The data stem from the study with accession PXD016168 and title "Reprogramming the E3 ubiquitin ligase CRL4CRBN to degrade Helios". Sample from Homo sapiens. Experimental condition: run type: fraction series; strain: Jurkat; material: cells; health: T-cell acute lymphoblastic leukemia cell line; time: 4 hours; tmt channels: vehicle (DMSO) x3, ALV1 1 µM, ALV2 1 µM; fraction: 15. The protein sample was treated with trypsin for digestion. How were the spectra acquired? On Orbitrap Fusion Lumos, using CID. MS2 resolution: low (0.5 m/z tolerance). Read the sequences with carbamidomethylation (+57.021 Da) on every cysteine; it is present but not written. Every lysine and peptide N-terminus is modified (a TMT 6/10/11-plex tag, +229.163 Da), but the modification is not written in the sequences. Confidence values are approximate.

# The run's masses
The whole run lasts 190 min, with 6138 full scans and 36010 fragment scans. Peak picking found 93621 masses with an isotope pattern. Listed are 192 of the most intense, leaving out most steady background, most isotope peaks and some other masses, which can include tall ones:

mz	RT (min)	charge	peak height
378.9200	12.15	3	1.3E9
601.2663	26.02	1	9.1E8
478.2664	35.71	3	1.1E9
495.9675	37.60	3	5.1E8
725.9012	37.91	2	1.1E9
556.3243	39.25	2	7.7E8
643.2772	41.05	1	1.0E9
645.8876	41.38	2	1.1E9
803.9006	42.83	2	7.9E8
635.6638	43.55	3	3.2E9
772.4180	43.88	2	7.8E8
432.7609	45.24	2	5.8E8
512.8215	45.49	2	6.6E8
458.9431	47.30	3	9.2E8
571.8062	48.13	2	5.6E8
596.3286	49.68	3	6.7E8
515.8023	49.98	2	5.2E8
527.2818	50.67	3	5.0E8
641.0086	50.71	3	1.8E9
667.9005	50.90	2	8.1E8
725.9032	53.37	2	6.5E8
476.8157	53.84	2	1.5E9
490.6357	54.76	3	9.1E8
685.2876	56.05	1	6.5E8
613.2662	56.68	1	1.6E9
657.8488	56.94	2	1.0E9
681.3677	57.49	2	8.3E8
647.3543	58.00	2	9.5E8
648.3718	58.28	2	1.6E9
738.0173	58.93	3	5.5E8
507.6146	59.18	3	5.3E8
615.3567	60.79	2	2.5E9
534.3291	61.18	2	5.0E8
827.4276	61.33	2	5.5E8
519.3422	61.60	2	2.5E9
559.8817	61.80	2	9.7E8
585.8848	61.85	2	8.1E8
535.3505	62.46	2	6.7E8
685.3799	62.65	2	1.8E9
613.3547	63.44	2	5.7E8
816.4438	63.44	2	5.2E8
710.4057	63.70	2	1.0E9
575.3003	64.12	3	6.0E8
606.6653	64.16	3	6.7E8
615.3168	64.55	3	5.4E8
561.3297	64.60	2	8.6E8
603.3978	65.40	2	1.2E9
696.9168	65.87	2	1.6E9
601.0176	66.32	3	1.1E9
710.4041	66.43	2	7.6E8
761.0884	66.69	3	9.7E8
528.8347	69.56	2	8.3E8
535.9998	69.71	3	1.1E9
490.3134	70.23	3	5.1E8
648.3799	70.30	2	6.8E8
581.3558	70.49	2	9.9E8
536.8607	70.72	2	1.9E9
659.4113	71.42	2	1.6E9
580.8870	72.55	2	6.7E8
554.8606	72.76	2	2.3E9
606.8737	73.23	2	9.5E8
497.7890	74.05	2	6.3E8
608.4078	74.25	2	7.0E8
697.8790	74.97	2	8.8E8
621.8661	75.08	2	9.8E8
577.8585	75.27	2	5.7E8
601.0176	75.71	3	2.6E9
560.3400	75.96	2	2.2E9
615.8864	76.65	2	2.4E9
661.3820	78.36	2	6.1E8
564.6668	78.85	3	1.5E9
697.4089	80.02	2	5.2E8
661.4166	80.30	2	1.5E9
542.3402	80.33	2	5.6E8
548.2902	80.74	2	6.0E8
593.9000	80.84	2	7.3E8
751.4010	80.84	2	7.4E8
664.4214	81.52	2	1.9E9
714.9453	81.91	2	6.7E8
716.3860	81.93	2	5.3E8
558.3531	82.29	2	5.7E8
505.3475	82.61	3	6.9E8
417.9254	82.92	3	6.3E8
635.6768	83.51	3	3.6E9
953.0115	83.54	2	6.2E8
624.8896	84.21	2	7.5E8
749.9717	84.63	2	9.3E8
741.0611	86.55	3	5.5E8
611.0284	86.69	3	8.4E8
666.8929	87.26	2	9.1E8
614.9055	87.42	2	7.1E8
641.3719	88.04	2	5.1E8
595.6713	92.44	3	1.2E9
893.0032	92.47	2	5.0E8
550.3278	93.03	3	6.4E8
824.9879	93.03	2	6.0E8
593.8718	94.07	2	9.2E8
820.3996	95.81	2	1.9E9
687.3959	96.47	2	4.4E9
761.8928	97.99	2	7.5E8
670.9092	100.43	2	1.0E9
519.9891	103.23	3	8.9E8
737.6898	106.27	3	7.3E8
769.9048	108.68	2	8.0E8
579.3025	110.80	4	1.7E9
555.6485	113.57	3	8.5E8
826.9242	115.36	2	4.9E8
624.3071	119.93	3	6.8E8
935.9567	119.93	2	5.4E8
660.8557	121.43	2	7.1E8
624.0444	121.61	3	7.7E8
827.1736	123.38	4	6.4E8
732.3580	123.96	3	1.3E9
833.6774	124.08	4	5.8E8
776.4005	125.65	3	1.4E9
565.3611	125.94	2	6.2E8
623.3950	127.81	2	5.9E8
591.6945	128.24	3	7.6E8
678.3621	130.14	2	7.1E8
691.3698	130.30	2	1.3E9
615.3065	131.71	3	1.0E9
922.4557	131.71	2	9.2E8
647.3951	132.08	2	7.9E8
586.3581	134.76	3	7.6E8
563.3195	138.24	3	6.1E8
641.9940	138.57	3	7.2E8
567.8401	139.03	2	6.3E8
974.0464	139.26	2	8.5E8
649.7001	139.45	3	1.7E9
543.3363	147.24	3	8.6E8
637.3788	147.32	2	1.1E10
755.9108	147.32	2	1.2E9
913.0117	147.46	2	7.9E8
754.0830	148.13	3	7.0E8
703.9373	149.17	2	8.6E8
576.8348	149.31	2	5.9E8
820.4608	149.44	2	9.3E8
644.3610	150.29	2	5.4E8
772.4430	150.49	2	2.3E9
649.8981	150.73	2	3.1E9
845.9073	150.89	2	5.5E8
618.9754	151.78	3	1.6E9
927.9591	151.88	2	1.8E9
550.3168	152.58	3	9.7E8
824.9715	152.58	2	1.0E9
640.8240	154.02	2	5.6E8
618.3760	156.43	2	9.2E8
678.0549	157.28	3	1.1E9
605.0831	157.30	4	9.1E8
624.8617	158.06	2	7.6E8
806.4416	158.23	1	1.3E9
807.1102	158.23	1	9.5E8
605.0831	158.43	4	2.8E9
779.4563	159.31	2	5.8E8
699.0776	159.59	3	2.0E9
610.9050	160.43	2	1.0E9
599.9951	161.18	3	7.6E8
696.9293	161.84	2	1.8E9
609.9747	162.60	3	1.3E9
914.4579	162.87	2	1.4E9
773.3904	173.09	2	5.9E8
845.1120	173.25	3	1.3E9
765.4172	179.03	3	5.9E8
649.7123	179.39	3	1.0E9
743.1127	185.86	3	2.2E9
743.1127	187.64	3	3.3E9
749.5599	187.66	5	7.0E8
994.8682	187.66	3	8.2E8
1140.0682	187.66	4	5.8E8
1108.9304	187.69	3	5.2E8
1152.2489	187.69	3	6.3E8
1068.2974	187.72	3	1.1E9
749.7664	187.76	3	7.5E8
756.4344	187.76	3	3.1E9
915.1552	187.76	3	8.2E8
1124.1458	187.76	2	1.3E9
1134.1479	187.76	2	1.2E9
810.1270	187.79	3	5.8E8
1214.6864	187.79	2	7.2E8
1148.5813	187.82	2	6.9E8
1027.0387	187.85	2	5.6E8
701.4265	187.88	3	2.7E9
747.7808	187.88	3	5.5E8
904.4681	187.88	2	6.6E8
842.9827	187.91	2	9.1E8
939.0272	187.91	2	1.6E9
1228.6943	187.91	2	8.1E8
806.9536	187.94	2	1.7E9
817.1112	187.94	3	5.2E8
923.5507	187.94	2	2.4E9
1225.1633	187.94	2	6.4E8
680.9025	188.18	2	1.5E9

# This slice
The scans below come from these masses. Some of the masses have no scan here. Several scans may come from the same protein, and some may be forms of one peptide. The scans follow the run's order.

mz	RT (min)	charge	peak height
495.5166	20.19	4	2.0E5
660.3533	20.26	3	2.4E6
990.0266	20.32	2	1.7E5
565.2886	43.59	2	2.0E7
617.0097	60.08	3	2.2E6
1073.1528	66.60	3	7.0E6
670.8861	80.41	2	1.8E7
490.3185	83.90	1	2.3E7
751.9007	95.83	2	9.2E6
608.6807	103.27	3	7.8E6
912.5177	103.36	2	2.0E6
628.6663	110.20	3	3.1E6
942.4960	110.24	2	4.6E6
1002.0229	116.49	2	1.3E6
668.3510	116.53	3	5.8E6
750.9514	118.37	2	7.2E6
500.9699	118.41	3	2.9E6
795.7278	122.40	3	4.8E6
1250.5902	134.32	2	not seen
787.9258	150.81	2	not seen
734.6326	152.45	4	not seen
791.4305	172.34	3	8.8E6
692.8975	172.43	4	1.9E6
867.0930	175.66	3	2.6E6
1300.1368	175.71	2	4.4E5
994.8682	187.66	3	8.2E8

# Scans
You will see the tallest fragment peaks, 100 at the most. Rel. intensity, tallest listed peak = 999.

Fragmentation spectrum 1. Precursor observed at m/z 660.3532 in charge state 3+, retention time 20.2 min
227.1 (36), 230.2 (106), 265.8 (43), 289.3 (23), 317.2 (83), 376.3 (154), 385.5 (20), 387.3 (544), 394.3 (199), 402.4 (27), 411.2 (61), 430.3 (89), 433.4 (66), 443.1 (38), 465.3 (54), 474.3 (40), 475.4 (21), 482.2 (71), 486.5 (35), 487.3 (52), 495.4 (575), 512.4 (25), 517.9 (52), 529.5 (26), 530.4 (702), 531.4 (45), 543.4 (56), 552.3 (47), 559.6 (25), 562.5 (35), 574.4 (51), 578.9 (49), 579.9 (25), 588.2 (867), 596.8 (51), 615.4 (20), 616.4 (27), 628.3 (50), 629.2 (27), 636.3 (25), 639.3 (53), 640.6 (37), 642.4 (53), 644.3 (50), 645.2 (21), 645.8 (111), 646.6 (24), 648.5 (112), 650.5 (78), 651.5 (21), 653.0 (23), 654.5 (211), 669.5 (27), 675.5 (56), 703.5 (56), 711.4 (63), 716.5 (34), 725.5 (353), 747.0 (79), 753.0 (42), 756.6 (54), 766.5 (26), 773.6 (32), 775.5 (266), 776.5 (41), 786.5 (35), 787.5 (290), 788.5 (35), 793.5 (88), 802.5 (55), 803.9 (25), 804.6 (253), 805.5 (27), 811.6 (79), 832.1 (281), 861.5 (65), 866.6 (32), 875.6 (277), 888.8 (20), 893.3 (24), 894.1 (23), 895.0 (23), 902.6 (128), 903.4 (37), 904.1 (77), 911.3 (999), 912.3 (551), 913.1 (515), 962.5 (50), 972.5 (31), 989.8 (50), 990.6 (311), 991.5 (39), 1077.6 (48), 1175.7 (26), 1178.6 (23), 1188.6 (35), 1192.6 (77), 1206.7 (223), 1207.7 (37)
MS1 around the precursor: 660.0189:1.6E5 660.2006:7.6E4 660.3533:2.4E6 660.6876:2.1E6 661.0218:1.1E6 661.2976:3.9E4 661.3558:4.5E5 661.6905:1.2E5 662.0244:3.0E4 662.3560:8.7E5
Suggested sequence: SLGSTEGESESRPGK
Match probability: 0.99
From: Regulator of G-protein signaling 14 (RGS14, O43566)
Fragment ions: 376.3 = y1, 433.4 = y2, 530.4 = y3, 773.6 = y5, 387.3 = y5^2+, 902.6 = y6, 495.4 = y7^2+, 1175.7 = y9, 588.2 = y9^2+, 653.0 = y10^2+, 703.5 = y11^2+, 747.0 = y12^2+, 775.5 = y13^2+, 832.1 = y14^2+, 317.2 = b1, 430.3 = b2, 487.3 = b3, 574.4 = b4, 675.5 = b5, 804.6 = b6, 861.5 = b7, 990.6 = b8, 1077.6 = b9, 1206.7 = b10, 725.5 = b12^2+, 512.4 = y3-18, 669.5 = y4-17, 756.6 = y5-17, 786.5 = b6-18, 1188.6 = b10-18, 793.5 = b14-18^2+, 289.3 = a1, 402.4 = a2, 654.5 = parent-18^3+, 531.4 = y3 iso1, 805.5 = b6 iso1, 903.4 = y6 iso1, 991.5 = b8 iso1, 1207.7 = b10 iso1

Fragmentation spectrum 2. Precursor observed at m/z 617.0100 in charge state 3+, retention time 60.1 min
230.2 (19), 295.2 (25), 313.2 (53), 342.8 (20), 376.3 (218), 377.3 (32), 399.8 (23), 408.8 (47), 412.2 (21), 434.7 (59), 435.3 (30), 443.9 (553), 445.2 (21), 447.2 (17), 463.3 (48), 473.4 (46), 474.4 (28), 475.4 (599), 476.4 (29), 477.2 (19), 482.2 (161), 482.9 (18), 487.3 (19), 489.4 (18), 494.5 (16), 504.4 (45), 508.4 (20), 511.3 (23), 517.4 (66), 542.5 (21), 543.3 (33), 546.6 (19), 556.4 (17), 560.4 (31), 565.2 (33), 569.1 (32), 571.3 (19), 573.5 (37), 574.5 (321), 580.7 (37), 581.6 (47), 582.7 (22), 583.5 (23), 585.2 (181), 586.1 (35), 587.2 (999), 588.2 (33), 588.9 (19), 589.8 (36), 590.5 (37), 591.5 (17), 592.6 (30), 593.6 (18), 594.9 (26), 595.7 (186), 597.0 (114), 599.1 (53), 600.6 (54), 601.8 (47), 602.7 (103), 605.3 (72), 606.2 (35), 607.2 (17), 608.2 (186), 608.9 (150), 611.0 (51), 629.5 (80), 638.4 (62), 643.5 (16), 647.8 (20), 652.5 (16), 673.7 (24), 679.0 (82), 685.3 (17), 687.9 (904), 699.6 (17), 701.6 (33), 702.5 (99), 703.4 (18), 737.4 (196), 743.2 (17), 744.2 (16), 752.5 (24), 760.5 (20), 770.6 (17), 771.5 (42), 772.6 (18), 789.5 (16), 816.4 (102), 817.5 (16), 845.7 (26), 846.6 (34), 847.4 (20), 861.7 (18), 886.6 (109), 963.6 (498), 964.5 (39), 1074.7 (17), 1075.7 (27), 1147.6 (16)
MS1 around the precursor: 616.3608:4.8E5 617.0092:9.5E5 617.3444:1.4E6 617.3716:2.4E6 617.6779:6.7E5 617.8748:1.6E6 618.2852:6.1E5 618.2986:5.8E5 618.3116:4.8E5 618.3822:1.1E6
Suggested sequence: QEESLM[+15.9949]PSQVVK
Match probability: 0.99
From: EH domain-containing protein 1 (EHD1, Q9H4M9)
Fragment ions: 376.3 = y1, 475.4 = y2, 574.5 = y3, 702.5 = y4, 886.6 = y6, 443.9 = y6^2+, 517.4 = y7^2+, 816.4 = b5, 963.6 = b6, 482.2 = b6^2+, 1147.6 = b8, 638.4 = b9^2+, 687.9 = b10^2+, 771.5 = y5-18, 629.5 = b9-18^2+, 679.0 = b10-18^2+, 737.4 = b11^2+ or y11-18^2+, 377.3 = y1 iso1, 476.4 = y2 iso1, 772.6 = y5-18 iso1, 817.5 = b5 iso1, 964.5 = b6 iso1

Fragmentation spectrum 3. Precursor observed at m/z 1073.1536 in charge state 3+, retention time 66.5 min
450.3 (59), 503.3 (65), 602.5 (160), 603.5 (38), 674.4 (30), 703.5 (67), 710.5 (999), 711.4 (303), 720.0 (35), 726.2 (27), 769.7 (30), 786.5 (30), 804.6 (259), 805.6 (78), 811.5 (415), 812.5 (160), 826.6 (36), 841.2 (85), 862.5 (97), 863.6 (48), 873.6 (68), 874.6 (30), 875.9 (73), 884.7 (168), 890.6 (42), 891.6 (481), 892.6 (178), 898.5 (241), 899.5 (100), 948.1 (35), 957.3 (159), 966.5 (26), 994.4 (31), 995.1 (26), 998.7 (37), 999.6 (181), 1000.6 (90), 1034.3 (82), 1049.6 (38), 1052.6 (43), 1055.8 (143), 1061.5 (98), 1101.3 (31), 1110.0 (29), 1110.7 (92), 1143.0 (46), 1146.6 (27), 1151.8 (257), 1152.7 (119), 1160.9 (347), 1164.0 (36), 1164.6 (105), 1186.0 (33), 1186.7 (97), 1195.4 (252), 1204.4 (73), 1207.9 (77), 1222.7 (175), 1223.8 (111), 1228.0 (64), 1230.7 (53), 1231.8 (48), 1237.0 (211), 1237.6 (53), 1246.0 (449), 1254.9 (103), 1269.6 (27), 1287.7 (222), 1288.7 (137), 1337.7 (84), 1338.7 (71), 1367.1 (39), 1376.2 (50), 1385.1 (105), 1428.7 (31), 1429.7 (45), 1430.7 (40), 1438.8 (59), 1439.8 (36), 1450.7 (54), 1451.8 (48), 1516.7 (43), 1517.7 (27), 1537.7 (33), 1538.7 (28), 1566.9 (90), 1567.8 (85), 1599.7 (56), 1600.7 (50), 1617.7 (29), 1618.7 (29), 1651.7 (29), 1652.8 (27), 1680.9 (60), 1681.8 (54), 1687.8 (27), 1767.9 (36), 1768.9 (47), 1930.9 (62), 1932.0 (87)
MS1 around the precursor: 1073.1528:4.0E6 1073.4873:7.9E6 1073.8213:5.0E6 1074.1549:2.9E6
Suggested sequence: SADVTTSPYADTQNSYGCATSTPYSTSR
Match probability: 0.99
From: Hamartin (TSC1, Q92574)
Fragment ions: 450.3 = y4, 710.5 = y6, 811.5 = y7, 898.5 = y8, 999.6 = y9, 1230.7 = y11, 1287.7 = y12, 1450.7 = y13, 1537.7 = y14, 1651.7 = y15, 826.6 = y15^2+, 890.6 = y16^2+, 998.7 = y18^2+, 1034.3 = y19^2+, 503.3 = b3, 602.5 = b4, 703.5 = b5, 804.6 = b6, 891.6 = b7, 1222.7 = b10, 1337.7 = b11, 1438.8 = b12, 1566.9 = b13, 1680.9 = b14, 841.2 = b14^2+, 1767.9 = b15, 884.7 = b15^2+, 1930.9 = b16, 1160.9 = b20^2+, 1254.9 = b22^2+, 1052.6 = y10-18, 1269.6 = y12-18, 786.5 = b6-18, 873.6 = b7-18, 957.3 = b16-18^2+, 1195.4 = b21-18^2+, 1246.0 = b22-18^2+, 1151.8 = b9 or b20-18^2+, 603.5 = b4 iso1, 711.4 = y6 iso1, 805.6 = b6 iso1, 812.5 = y7 iso1, 874.6 = b7-18 iso1, 892.6 = b7 iso1, 899.5 = y8 iso1, 1000.6 = y9 iso1, 1223.8 = b10 iso1, 1231.8 = y11 iso1, 1288.7 = y12 iso1, 1338.7 = b11 iso1, 1439.8 = b12 iso1, 1451.8 = y13 iso1, 1538.7 = y14 iso1, 1567.8 = b13 iso1, 1652.8 = y15 iso1, 1681.8 = b14 iso1, 1768.9 = b15 iso1, 1932.0 = b16 iso1

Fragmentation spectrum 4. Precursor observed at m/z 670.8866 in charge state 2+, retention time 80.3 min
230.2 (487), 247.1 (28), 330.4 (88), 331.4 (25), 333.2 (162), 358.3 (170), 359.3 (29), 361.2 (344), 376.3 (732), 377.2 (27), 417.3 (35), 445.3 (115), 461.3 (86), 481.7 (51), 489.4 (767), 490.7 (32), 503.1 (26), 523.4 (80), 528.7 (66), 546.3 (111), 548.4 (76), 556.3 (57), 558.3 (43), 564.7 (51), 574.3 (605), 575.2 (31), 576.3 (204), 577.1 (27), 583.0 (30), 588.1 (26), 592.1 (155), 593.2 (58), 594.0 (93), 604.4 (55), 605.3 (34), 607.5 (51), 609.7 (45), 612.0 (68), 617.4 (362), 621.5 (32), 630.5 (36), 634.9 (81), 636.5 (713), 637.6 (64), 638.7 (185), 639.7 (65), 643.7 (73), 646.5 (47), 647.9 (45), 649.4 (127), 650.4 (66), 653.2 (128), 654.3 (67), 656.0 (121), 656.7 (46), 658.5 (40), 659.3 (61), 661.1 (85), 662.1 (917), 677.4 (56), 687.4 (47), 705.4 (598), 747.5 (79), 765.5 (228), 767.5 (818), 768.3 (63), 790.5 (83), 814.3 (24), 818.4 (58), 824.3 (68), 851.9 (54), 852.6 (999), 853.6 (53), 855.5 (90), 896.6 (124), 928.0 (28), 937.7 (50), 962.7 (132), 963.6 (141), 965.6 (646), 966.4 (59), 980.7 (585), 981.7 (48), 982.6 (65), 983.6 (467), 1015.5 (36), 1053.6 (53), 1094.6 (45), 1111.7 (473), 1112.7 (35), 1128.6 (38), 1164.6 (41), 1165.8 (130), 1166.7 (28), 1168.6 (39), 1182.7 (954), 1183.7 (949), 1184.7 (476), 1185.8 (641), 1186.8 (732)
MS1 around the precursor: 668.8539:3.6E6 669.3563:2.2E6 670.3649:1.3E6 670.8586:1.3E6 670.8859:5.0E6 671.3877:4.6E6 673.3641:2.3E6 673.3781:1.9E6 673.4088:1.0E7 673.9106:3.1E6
Suggested sequence: MQSEFIK
Match probability: 0.95
From: Protein kintoun (DNAAF2, Q9NVR5)
Fragment ions: 376.3 = y1, 636.5 = y3, 765.5 = y4, 852.6 = y5, 980.7 = y6, 361.2 = b1, 576.3 = b3, 705.4 = b4, 965.6 = b6, 358.3 = y1-18, 747.5 = y4-18, 963.6 = y6-17, 558.3 = b3-18, 687.4 = b4-18, 333.2 = a1, 461.3 = a2, 548.4 = a3, 677.4 = a4, 489.4 = y2 or b2, 662.1 = parent-18^2+, 377.2 = y1 iso1, 637.6 = y3 iso1, 853.6 = y5 iso1, 966.4 = b6 iso1, 981.7 = y6 iso1

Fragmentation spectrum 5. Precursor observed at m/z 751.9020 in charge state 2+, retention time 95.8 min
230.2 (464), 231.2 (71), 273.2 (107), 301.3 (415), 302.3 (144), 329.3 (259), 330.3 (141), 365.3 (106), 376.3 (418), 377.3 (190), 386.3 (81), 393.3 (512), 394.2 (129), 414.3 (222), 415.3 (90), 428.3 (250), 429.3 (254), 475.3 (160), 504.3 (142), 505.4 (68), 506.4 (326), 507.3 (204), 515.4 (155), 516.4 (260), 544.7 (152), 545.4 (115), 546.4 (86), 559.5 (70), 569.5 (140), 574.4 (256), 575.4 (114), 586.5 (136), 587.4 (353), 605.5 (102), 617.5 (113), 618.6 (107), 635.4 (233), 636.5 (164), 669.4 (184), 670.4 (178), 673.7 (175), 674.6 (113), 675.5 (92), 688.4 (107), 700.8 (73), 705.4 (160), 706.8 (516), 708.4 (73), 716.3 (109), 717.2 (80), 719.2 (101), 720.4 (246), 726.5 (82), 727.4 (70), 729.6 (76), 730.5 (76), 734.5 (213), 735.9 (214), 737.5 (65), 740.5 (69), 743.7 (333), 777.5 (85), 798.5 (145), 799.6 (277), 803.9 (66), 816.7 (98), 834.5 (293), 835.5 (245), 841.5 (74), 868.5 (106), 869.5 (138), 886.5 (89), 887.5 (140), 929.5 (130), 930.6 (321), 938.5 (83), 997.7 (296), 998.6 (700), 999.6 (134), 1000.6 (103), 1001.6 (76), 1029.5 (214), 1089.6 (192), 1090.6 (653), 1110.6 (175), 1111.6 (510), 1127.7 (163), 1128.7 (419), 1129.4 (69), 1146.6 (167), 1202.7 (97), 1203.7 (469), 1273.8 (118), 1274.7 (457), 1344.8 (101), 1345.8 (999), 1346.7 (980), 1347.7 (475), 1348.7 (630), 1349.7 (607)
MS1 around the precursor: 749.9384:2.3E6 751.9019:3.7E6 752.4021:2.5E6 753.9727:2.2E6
Suggested sequence: AICMYCVK
Match probability: 0.90
From: Zinc finger BED domain-containing protein 4 (ZBED4, O75132)
Fragment ions: 376.3 = y1, 475.3 = y2, 635.4 = y3, 798.5 = y4, 929.5 = y5, 1089.6 = y6, 545.4 = y6^2+, 1202.7 = y7, 301.3 = b1, 414.3 = b2, 574.4 = b3, 705.4 = b4, 868.5 = b5, 1127.7 = b7, 617.5 = y3-18, 273.2 = a1, 386.3 = a2, 743.7 = parent-17^2+, 575.4 = b3 iso1

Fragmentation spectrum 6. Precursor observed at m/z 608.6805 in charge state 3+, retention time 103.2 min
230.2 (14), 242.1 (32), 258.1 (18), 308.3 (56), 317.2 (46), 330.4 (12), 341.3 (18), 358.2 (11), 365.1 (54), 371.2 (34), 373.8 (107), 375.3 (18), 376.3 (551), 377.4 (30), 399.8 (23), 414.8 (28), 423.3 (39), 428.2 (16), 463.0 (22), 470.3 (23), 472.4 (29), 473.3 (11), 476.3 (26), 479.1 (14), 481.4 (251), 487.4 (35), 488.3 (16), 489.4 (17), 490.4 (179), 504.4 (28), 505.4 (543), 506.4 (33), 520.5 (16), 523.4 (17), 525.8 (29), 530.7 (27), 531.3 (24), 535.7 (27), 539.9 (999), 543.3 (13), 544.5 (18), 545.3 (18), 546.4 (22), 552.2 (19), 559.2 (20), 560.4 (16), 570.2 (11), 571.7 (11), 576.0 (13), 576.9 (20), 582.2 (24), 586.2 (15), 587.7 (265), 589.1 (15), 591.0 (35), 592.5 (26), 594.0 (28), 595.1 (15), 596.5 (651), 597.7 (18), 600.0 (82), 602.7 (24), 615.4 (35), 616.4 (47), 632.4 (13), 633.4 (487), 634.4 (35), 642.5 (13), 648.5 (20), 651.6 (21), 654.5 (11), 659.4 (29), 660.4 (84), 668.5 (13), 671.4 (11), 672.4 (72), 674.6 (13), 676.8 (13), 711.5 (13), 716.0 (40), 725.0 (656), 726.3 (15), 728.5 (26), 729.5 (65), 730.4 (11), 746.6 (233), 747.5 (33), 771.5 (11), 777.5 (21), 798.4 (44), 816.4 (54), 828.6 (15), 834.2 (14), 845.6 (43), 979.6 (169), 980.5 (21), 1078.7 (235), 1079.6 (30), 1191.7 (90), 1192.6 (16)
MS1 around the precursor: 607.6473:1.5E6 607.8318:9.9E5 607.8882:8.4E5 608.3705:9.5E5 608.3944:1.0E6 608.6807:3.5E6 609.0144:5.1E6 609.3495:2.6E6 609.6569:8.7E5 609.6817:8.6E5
Suggested sequence: QNSIGSYVLQEK
Match probability: 0.99
From: ZZ-type zinc finger-containing protein 3 (ZZZ3, Q8IYH5)
Fragment ions: 376.3 = y1, 505.4 = y2, 633.4 = y3, 746.6 = y4, 373.8 = y4^2+, 845.6 = y5, 423.3 = y5^2+, 472.4 = b2, 672.4 = b4, 816.4 = b6, 979.6 = b7, 490.4 = b7^2+, 539.9 = b8^2+, 1191.7 = b9, 596.5 = b9^2+, 660.4 = b10^2+, 725.0 = b11^2+, 487.4 = y2-18, 615.4 = y3-18, 616.4 = y3-17, 728.5 = y4-18, 798.4 = b6-18, 399.8 = b6-18^2+, 481.4 = b7-18^2+, 587.7 = b9-18^2+ or b9-17^2+, 1078.7 = b8 or y7-17, 377.4 = y1 iso1, 473.3 = b2 iso1, 506.4 = y2 iso1, 634.4 = y3 iso1, 747.5 = y4 iso1, 980.5 = b7 iso1, 1192.6 = b9 iso1

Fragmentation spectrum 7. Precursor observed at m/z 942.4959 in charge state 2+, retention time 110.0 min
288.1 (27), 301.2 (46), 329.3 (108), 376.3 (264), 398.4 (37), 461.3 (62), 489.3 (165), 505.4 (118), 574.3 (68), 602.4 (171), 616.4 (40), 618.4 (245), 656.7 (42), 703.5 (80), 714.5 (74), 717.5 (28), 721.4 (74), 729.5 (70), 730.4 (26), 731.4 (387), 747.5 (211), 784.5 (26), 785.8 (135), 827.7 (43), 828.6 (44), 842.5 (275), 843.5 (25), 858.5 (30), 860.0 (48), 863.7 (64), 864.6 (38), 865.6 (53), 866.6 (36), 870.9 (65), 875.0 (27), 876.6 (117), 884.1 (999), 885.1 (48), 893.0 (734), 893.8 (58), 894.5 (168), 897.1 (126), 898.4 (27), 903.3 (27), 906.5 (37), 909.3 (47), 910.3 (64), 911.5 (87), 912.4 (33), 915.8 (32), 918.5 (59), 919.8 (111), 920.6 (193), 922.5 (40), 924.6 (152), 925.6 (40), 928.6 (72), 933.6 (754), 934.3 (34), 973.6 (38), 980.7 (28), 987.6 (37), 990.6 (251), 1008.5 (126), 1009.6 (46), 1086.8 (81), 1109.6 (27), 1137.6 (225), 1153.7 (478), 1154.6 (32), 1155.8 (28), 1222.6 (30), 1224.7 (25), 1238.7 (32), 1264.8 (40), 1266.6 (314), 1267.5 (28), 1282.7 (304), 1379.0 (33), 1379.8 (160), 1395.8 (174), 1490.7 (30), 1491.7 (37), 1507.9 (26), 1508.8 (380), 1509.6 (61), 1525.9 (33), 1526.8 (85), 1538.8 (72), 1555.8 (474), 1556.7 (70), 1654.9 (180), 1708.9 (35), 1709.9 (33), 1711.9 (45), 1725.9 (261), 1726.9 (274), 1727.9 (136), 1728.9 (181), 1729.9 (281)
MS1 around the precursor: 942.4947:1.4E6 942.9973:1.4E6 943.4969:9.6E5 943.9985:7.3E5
Suggested sequence: VCLEYNEELEK
Match probability: 0.99
From: Cyclin-dependent kinase 2-interacting protein (CINP, Q9BW66)
Fragment ions: 376.3 = y1, 505.4 = y2, 618.4 = y3, 747.5 = y4, 876.6 = y5, 990.6 = y6, 1153.7 = y7, 1282.7 = y8, 1395.8 = y9, 1555.8 = y10, 329.3 = b1, 489.3 = b2, 602.4 = b3, 731.4 = b4, 894.5 = b5, 1008.5 = b6, 1137.6 = b7, 1266.6 = b8, 1379.8 = b9, 1508.8 = b10, 729.5 = y4-18, 858.5 = y5-18, 973.6 = y6-17, 1264.8 = y8-18, 1538.8 = y10-17, 1490.7 = b10-18, 1491.7 = b10-17, 301.2 = a1, 461.3 = a2, 574.3 = a3, 703.5 = a4, 1109.6 = a7, 1238.7 = a8, 933.6 = parent-18^2+, 730.4 = y4-18 iso1, 1009.6 = b6 iso1, 1154.6 = y7 iso1, 1267.5 = b8 iso1, 1509.6 = b10 iso1, 1556.7 = y10 iso1

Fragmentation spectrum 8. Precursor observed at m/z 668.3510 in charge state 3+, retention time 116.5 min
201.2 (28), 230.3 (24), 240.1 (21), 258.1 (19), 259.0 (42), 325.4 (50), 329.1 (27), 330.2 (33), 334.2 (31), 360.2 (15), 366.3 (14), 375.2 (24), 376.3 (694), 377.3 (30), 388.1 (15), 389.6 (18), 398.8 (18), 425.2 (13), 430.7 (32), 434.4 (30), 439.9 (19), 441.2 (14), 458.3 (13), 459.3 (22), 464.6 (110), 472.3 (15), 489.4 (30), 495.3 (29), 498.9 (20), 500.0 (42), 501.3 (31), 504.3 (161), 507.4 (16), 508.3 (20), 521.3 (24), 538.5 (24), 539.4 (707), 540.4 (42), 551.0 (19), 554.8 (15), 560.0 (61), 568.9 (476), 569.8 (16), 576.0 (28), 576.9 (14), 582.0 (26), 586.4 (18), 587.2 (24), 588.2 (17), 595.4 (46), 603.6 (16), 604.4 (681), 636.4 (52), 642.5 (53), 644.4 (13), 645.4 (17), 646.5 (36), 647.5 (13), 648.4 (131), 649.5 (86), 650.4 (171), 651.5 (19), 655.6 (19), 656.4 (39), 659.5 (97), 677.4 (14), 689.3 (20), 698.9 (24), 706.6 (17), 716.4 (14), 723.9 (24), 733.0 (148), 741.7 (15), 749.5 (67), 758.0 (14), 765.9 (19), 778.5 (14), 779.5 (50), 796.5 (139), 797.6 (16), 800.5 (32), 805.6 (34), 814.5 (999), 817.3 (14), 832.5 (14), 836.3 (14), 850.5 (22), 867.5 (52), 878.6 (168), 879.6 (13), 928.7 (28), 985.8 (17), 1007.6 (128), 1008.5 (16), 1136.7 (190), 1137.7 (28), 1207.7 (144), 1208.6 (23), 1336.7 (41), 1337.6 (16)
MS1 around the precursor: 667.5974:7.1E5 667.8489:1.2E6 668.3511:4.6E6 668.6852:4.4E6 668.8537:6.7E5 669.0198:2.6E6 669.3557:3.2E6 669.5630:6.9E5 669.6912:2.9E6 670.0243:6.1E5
Suggested sequence: ASLFTEEEAEQYK
Match probability: 0.99
From: Zinc finger BED domain-containing protein 4 (ZBED4, O75132)
Fragment ions: 376.3 = y1, 539.4 = y2, 796.5 = y4, 867.5 = y5, 434.4 = y5^2+, 498.9 = y6^2+, 501.3 = b3, 648.4 = b4, 749.5 = b5, 878.6 = b6, 1007.6 = b7, 504.3 = b7^2+, 1136.7 = b8, 568.9 = b8^2+, 1207.7 = b9, 604.4 = b9^2+, 1336.7 = b10, 733.0 = b11^2+, 814.5 = b12^2+, 521.3 = y2-18, 650.4 = y3-17, 779.5 = y4-17, 595.4 = b9-18^2+, 723.9 = b11-18^2+, 805.6 = b12-18^2+, 377.3 = y1 iso1, 540.4 = y2 iso1, 651.5 = y3-17 iso1, 797.6 = y4 iso1, 879.6 = b6 iso1, 1008.5 = b7 iso1, 1137.7 = b8 iso1, 1208.6 = b9 iso1, 1337.6 = b10 iso1

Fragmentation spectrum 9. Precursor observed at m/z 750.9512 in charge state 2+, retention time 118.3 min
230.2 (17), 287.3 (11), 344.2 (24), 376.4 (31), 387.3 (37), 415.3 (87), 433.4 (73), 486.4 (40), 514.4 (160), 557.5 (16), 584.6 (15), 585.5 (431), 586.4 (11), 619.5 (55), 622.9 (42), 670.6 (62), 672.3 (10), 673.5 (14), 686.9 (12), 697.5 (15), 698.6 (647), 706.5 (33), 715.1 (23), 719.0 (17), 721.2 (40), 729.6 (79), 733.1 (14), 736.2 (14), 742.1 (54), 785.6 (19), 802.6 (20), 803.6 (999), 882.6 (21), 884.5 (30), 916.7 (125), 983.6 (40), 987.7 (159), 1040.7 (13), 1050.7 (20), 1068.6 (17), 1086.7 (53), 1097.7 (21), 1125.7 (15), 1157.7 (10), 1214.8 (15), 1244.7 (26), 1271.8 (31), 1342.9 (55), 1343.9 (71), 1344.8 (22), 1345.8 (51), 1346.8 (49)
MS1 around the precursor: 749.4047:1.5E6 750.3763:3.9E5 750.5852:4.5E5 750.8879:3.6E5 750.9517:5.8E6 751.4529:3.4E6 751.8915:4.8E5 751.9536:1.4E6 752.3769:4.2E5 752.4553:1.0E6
Suggested sequence: GGAVAIPSWGK
Match probability: 0.99
From: Lanosterol synthase (LSS, P48449)
Fragment ions: 376.4 = y1, 433.4 = y2, 619.5 = y3, 706.5 = y4, 803.6 = y5, 916.7 = y6, 987.7 = y7, 1086.7 = y8, 287.3 = b1, 344.2 = b2, 415.3 = b3, 514.4 = b4, 585.5 = b5, 698.6 = b6, 882.6 = b8, 1125.7 = b10, 785.6 = y5-18, 1050.7 = b9-18, 387.3 = a3, 486.4 = a4, 670.6 = a6, 1097.7 = a10, 742.1 = parent-18^2+, 586.4 = b5 iso1

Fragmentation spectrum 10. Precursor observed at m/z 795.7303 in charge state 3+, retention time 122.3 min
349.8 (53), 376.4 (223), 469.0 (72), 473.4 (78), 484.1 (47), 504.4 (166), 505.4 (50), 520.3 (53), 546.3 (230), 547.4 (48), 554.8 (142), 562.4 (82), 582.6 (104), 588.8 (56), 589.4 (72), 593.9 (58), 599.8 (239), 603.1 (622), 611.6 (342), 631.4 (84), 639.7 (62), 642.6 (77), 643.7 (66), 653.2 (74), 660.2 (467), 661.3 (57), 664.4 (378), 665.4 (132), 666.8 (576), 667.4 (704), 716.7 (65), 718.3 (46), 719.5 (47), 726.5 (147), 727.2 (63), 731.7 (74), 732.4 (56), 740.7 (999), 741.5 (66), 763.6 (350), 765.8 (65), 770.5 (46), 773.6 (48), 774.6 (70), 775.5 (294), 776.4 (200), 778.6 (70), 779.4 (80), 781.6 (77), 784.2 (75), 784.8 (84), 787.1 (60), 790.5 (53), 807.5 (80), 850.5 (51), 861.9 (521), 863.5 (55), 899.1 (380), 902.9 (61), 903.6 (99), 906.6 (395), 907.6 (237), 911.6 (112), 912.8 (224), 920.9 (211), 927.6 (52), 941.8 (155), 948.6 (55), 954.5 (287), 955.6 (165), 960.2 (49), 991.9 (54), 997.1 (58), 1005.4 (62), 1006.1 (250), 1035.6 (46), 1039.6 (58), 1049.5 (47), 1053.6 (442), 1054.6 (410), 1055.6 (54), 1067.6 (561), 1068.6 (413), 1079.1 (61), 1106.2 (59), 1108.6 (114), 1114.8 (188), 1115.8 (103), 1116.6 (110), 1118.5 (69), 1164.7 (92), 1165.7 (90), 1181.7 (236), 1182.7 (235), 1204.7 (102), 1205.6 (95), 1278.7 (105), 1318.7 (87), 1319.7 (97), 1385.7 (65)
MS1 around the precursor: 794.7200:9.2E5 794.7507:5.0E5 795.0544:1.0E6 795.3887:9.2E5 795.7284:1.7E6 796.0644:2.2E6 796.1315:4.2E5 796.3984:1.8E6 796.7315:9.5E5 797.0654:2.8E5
Suggested sequence: SGGDCTFIHQFIECQK
Match probability: 0.99
From: Sarcolemmal membrane-associated protein (SLMAP, Q14BN4)
Fragment ions: 376.4 = y1, 504.4 = y2, 664.4 = y3, 906.6 = y5, 1053.6 = y6, 1181.7 = y7, 1318.7 = y8, 660.2 = y8^2+, 716.7 = y9^2+, 920.9 = y12^2+, 546.3 = b4, 807.5 = b6, 954.5 = b7, 1067.6 = b8, 1204.7 = b9, 603.1 = b9^2+, 666.8 = b10^2+, 740.7 = b11^2+, 861.9 = b13^2+, 941.8 = b14^2+, 1005.4 = b15^2+, 775.5 = y4-18, 1164.7 = y7-17, 911.6 = y12-18^2+, 779.4 = a6, 505.4 = y2 iso1, 547.4 = b4 iso1, 665.4 = y3 iso1, 907.6 = y5 iso1, 955.6 = b7 iso1, 1068.6 = b8 iso1, 1205.6 = b9 iso1

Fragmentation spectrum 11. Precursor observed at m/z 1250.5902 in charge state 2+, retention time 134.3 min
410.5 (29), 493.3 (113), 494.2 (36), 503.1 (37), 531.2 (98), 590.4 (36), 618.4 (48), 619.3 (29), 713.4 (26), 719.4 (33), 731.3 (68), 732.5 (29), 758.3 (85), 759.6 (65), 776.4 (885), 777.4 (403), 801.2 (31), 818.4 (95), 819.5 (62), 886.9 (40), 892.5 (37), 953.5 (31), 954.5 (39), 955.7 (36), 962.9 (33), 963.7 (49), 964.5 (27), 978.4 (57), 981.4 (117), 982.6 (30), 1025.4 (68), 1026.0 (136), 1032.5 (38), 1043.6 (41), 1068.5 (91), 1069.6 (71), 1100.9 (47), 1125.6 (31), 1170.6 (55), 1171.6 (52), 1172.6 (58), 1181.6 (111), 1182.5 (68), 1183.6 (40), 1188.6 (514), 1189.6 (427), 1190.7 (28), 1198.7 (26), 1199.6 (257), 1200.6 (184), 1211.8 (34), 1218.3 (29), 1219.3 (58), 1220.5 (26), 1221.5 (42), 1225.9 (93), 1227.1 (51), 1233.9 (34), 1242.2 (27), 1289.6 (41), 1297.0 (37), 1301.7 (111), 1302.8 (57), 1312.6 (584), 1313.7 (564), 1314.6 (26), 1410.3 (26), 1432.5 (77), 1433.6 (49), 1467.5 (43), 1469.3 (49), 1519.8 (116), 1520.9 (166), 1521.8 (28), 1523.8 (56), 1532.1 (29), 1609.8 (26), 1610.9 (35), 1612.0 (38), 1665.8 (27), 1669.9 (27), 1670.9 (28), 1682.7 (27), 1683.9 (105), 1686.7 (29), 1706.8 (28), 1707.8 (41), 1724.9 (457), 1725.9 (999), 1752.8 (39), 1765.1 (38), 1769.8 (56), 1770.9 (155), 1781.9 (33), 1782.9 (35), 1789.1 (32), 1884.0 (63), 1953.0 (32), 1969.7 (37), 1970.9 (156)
Suggested sequence: DGESLSYSMLPLSDGPEGSSSR
Match probability: 0.99
From: ZZ-type zinc finger-containing protein 3 (ZZZ3, Q8IYH5)
Fragment ions: 493.3 = y5, 719.4 = y7, 776.4 = y8, 978.4 = y10, 1188.6 = y12, 1301.7 = y13, 1519.8 = y15, 1682.7 = y16, 1769.8 = y17, 531.2 = b3, 618.4 = b4, 731.3 = b5, 818.4 = b6, 981.4 = b7, 1068.5 = b8, 1199.6 = b9, 1312.6 = b10, 1609.8 = b13, 1724.9 = b14, 1781.9 = b15, 1170.6 = y12-18, 1665.8 = y16-17, 1752.8 = y17-17, 1953.0 = y19-17, 713.4 = b5-18, 1181.6 = b9-18, 1706.8 = b14-18, 590.4 = a4, 953.5 = a7, 494.2 = y5 iso1, 732.5 = b5 iso1, 777.4 = y8 iso1, 819.5 = b6 iso1, 1069.6 = b8 iso1, 1189.6 = y12 iso1, 1200.6 = b9 iso1, 1302.8 = y13 iso1, 1313.7 = b10 iso1, 1782.9 = b15 iso1

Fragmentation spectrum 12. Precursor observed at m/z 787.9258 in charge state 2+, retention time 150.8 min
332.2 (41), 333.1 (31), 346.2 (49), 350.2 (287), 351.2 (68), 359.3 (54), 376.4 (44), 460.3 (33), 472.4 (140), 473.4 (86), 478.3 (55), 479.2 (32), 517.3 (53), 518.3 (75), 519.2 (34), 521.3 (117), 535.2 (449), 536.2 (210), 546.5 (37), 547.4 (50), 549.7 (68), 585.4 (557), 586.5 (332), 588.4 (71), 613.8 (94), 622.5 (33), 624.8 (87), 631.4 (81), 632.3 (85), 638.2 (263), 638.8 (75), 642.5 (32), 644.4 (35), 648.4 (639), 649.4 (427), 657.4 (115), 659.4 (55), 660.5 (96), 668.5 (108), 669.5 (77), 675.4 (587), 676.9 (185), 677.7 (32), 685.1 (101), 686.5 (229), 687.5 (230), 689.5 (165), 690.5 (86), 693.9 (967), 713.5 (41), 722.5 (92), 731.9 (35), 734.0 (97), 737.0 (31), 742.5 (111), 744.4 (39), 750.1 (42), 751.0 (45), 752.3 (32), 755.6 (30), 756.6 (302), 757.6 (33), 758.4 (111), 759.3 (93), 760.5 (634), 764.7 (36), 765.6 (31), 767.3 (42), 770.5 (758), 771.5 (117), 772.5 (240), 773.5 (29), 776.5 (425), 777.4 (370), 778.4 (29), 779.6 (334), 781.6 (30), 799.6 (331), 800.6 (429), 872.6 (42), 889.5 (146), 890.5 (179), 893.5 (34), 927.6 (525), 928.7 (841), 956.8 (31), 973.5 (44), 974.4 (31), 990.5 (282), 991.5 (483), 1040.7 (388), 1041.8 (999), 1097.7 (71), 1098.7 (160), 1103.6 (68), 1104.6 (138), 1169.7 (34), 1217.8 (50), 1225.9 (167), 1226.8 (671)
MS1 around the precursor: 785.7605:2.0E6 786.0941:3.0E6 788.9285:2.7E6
Suggested sequence: EIITLQLGQCGN
Match probability: 0.99
From: Tubulin gamma-2 chain (TUBG2, Q9NRH3) (or a close relative)
Fragment ions: 350.2 = y3, 478.3 = y4, 535.2 = y5, 648.4 = y6, 776.5 = y7, 889.5 = y8, 990.5 = y9, 1103.6 = y10, 359.3 = b1, 472.4 = b2, 585.4 = b3, 686.5 = b4, 799.6 = b5, 927.6 = b6, 1040.7 = b7, 1097.7 = b8, 1225.9 = b9, 332.2 = y3-18, 460.3 = y4-18, 517.3 = y5-18, 518.3 = y5-17, 758.4 = y7-18, 973.5 = y9-17, 668.5 = b4-18, 781.6 = b5-18, 351.2 = y3 iso1, 519.2 = y5-17 iso1, 536.2 = y5 iso1, 974.4 = y9-17 iso1

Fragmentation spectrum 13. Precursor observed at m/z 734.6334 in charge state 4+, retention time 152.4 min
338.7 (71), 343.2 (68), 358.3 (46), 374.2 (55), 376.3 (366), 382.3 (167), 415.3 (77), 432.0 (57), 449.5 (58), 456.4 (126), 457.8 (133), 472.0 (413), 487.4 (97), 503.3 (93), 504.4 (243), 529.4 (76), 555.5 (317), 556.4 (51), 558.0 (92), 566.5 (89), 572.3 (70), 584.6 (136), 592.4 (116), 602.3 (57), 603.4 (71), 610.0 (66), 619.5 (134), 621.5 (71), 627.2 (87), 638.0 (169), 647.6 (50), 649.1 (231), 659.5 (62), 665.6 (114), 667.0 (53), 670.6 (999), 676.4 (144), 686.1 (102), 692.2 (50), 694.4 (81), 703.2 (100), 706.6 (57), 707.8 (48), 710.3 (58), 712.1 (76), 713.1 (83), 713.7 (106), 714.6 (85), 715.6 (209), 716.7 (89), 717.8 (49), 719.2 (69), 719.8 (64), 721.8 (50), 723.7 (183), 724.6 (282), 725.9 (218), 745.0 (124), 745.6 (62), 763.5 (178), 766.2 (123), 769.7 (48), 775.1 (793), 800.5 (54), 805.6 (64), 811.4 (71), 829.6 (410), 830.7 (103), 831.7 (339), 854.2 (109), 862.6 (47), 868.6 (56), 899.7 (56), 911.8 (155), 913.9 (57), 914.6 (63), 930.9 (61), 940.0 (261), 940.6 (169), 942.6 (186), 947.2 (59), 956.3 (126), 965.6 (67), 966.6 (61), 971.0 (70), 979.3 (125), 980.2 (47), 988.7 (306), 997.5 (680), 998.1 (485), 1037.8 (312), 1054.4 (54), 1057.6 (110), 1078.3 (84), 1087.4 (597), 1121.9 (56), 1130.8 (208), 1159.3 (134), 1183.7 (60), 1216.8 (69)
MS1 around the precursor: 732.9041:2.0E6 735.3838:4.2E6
Suggested sequence: LLVCNIDGCLTN[+0.9840]GHIYVSGDQK
Match probability: 0.90
From: N-acylneuraminate cytidylyltransferase (CMAS, Q8NFW8)
Fragment ions: 376.3 = y1, 504.4 = y2, 619.5 = y3, 676.4 = y4, 763.5 = y5, 382.3 = y5^2+, 862.6 = y6, 724.6 = y11^2+, 775.1 = y12^2+, 831.7 = y13^2+, 911.8 = y14^2+, 940.0 = y15^2+, 627.2 = y15^3+, 997.5 = y16^2+, 665.6 = y16^3+, 343.2 = b1, 456.4 = b2, 555.5 = b3, 829.6 = b5, 942.6 = b6, 472.0 = b6^2+, 1057.6 = b7, 745.0 = b11^2+, 956.3 = b15^2+, 1037.8 = b16^2+, 1087.4 = b17^2+, 1130.8 = b18^2+, 1159.3 = b19^2+, 1216.8 = b20^2+, 487.4 = y2-17, 988.7 = y16-18^2+, 1078.3 = b17-18^2+, 715.6 = b4 or y11-18^2+, 556.4 = b3 iso1, 830.7 = b5 iso1

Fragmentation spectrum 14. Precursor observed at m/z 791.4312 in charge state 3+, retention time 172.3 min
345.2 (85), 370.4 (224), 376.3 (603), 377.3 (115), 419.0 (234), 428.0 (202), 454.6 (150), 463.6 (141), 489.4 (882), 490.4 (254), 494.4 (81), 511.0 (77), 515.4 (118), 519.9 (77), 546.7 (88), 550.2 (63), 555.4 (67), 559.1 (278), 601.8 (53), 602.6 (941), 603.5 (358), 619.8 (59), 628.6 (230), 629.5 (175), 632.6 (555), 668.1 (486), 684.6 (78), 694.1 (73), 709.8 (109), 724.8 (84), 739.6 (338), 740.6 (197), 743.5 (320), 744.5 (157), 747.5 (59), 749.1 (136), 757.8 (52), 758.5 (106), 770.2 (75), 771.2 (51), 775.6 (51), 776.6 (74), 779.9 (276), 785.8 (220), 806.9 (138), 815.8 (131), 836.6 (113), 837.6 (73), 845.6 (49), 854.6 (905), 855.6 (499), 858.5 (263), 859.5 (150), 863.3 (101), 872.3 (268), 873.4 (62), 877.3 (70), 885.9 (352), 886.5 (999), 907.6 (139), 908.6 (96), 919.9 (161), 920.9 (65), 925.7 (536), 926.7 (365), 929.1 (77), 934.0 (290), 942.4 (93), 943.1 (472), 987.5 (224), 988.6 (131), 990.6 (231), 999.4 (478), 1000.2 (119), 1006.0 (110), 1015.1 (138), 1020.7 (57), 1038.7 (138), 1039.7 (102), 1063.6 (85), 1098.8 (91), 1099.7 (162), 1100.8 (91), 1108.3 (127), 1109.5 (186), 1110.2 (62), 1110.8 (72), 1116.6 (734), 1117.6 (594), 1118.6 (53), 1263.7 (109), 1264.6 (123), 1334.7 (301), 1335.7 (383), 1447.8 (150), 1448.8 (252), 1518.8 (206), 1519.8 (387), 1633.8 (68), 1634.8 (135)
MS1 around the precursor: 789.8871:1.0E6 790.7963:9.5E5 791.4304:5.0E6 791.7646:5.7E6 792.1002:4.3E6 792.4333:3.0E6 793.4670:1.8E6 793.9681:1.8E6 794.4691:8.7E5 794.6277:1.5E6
Suggested sequence: DGLLDDEEFALAN[+0.9840]HLIK
Match probability: 0.98
From: EH domain-containing protein 1 (EHD1, Q9H4M9)
Fragment ions: 376.3 = y1, 489.4 = y2, 602.6 = y3, 739.6 = y4, 370.4 = y4^2+, 854.6 = y5, 428.0 = y5^2+, 925.7 = y6, 463.6 = y6^2+, 1038.7 = y7, 519.9 = y7^2+, 555.4 = y8^2+, 815.8 = y12^2+, 345.2 = b1, 515.4 = b3, 628.6 = b4, 743.5 = b5, 858.5 = b6, 987.5 = b7, 1116.6 = b8, 559.1 = b8^2+, 1263.7 = b9, 632.6 = b9^2+, 1334.7 = b10, 668.1 = b10^2+, 1447.8 = b11, 724.8 = b11^2+, 1518.8 = b12, 1633.8 = b13, 885.9 = b14^2+, 942.4 = b15^2+, 999.4 = b16^2+, 836.6 = y5-18, 907.6 = y6-18, 1020.7 = y7-18, 684.6 = y10-18^2+, 749.1 = y11-18^2+, 785.8 = parent-18^3+, 377.3 = y1 iso1, 490.4 = y2 iso1, 603.5 = y3 iso1, 740.6 = y4 iso1, 744.5 = b5 iso1, 855.6 = y5 iso1, 859.5 = b6 iso1, 926.7 = y6 iso1, 988.6 = b7 iso1, 1039.7 = y7 iso1, 1117.6 = b8 iso1

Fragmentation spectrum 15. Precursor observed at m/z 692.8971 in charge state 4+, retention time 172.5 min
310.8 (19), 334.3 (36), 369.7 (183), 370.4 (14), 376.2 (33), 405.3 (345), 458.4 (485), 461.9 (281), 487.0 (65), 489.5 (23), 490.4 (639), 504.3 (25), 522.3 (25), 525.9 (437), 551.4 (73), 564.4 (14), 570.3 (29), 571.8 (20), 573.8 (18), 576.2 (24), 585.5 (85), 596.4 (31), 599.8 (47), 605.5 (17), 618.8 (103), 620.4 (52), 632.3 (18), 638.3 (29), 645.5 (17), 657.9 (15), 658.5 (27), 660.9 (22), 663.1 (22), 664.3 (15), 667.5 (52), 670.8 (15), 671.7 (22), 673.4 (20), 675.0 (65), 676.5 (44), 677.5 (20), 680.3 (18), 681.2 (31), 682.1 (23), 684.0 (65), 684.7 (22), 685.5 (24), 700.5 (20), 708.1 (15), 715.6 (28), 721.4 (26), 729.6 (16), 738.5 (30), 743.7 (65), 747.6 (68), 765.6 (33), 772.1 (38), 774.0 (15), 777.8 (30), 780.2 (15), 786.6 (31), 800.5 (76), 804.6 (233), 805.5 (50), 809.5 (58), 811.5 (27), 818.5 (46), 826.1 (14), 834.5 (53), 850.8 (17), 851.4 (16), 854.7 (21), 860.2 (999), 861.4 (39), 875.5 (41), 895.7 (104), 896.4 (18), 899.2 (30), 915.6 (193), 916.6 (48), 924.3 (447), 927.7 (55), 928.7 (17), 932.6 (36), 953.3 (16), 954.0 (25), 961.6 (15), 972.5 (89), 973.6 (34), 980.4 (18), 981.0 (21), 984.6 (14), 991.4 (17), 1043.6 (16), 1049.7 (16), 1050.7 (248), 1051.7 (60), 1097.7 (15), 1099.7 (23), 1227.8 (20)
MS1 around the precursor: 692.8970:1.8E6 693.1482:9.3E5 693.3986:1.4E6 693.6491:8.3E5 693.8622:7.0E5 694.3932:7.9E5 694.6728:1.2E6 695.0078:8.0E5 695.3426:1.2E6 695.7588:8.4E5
Suggested sequence: TPPAAAALGAPPPLVTAAGPPTPPGPPR
Match probability: 0.99
From: Fibrosin-1-like protein (FBRSL1, Q9HCM7)
Fragment ions: 620.4 = y6, 721.4 = y7, 818.5 = y8, 915.6 = y9, 458.4 = y9^2+, 972.5 = y10, 811.5 = y17^2+, 860.2 = y18^2+, 895.7 = y19^2+, 924.3 = y20^2+, 596.4 = b4, 667.5 = b5, 738.5 = b6, 369.7 = b6^2+, 809.5 = b7, 405.3 = b7^2+, 461.9 = b8^2+, 490.4 = b9^2+, 1050.7 = b10, 525.9 = b10^2+, 916.6 = y9 iso1, 973.6 = y10 iso1

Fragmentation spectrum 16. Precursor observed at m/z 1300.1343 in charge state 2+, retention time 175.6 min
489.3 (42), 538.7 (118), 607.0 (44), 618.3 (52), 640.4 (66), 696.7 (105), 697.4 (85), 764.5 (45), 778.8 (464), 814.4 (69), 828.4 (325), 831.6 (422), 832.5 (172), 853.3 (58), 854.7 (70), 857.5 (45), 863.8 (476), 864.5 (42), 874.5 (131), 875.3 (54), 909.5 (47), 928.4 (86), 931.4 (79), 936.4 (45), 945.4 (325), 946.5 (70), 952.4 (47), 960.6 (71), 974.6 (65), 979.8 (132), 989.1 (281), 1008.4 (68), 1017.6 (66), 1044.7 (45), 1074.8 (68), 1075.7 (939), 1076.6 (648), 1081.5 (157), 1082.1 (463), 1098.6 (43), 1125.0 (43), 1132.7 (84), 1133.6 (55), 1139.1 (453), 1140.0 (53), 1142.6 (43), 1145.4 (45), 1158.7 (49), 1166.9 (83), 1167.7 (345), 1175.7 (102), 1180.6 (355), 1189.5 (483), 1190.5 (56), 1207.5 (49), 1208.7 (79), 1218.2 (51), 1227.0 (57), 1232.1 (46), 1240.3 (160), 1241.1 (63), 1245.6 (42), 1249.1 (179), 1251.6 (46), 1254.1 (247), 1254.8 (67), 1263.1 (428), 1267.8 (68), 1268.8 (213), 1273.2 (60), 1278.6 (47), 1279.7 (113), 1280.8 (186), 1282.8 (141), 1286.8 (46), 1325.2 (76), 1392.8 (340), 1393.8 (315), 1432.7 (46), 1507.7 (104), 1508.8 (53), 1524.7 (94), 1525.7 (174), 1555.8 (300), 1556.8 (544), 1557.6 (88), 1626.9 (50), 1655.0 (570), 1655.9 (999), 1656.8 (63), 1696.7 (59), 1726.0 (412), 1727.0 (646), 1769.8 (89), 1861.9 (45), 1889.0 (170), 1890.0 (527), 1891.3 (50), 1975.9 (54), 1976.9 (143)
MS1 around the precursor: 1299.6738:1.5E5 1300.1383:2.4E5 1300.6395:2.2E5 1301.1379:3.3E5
Suggested sequence: EKDEDGFLYVAYSGENTFG
Match probability: 0.99
From: Gamma-aminobutyric acid receptor-associated protein-like 2 (GABARAPL2, P60520)
Fragment ions: 874.5 = y8, 945.4 = y9, 1207.5 = y11, 1524.7 = y14, 831.6 = b3, 960.6 = b4, 1075.7 = b5, 1132.7 = b6, 1279.7 = b7, 1392.8 = b8, 1555.8 = b9, 1655.0 = b10, 1726.0 = b11, 1889.0 = b12, 1975.9 = b13, 1081.5 = b15^2+, 857.5 = y8-17, 928.4 = y9-17, 1507.7 = y14-17, 1251.6 = a7, 1626.9 = a10, 832.5 = b3 iso1, 875.3 = y8 iso1, 946.5 = y9 iso1, 1076.6 = b5 iso1, 1133.6 = b6 iso1, 1393.8 = b8 iso1, 1508.8 = y14-17 iso1

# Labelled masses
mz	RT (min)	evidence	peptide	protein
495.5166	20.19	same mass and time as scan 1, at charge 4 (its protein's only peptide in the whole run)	SLGSTEGESESRPGK	RGS14 (rests on one peptide)
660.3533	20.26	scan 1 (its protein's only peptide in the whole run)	SLGSTEGESESRPGK	RGS14 (rests on one peptide)
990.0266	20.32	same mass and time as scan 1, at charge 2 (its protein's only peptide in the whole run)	SLGSTEGESESRPGK	RGS14 (rests on one peptide)
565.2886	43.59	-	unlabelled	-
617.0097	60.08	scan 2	QEESLM[+15.9949]PSQVVK	EHD1
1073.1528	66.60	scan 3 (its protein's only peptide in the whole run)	SADVTTSPYADTQNSYGCATSTPYSTSR	TSC1 (rests on one peptide)
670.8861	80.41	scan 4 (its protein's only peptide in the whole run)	MQSEFIK	DNAAF2 (rests on one peptide)
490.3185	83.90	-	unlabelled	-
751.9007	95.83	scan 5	AICMYCVK	ZBED4
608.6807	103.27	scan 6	QNSIGSYVLQEK	ZZZ3
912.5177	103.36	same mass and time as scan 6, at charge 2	QNSIGSYVLQEK	ZZZ3
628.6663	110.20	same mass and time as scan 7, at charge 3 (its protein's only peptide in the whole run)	VCLEYNEELEK	CINP (rests on one peptide)
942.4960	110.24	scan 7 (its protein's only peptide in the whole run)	VCLEYNEELEK	CINP (rests on one peptide)
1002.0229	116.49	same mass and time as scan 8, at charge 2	ASLFTEEEAEQYK	ZBED4
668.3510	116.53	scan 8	ASLFTEEEAEQYK	ZBED4
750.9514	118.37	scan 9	GGAVAIPSWGK	LSS
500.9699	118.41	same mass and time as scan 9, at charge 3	GGAVAIPSWGK	LSS
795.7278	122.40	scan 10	SGGDCTFIHQFIECQK	SLMAP
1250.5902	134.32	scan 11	DGESLSYSMLPLSDGPEGSSSR	ZZZ3
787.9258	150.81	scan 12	EIITLQLGQCGN	TUBG2 (or a close relative)
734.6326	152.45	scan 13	LLVCNIDGCLTN[+0.9840]GHIYVSGDQK	CMAS
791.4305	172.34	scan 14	DGLLDDEEFALAN[+0.9840]HLIK	EHD1
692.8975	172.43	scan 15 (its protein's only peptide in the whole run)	TPPAAAALGAPPPLVTAAGPPTPPGPPR	FBRSL1 (rests on one peptide)
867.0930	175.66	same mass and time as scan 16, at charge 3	EKDEDGFLYVAYSGENTFG	GABARAPL2
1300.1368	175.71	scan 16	EKDEDGFLYVAYSGENTFG	GABARAPL2
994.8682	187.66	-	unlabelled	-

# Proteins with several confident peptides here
- Scans 2 and 14: 2 peptides of EH domain-containing protein 1 (EHD1, Q9H4M9). These scans cover residues 399-410 and 493-509 of its 534 residues.
- Scans 5 and 8: 2 peptides of Zinc finger BED domain-containing protein 4 (ZBED4, O75132). These scans cover residues 134-141 and 1014-1026 of its 1171 residues.
- Scans 6 and 11: 2 peptides of ZZ-type zinc finger-containing protein 3 (ZZZ3, Q8IYH5). These scans cover residues 226-237 and 613-634 of its 903 residues.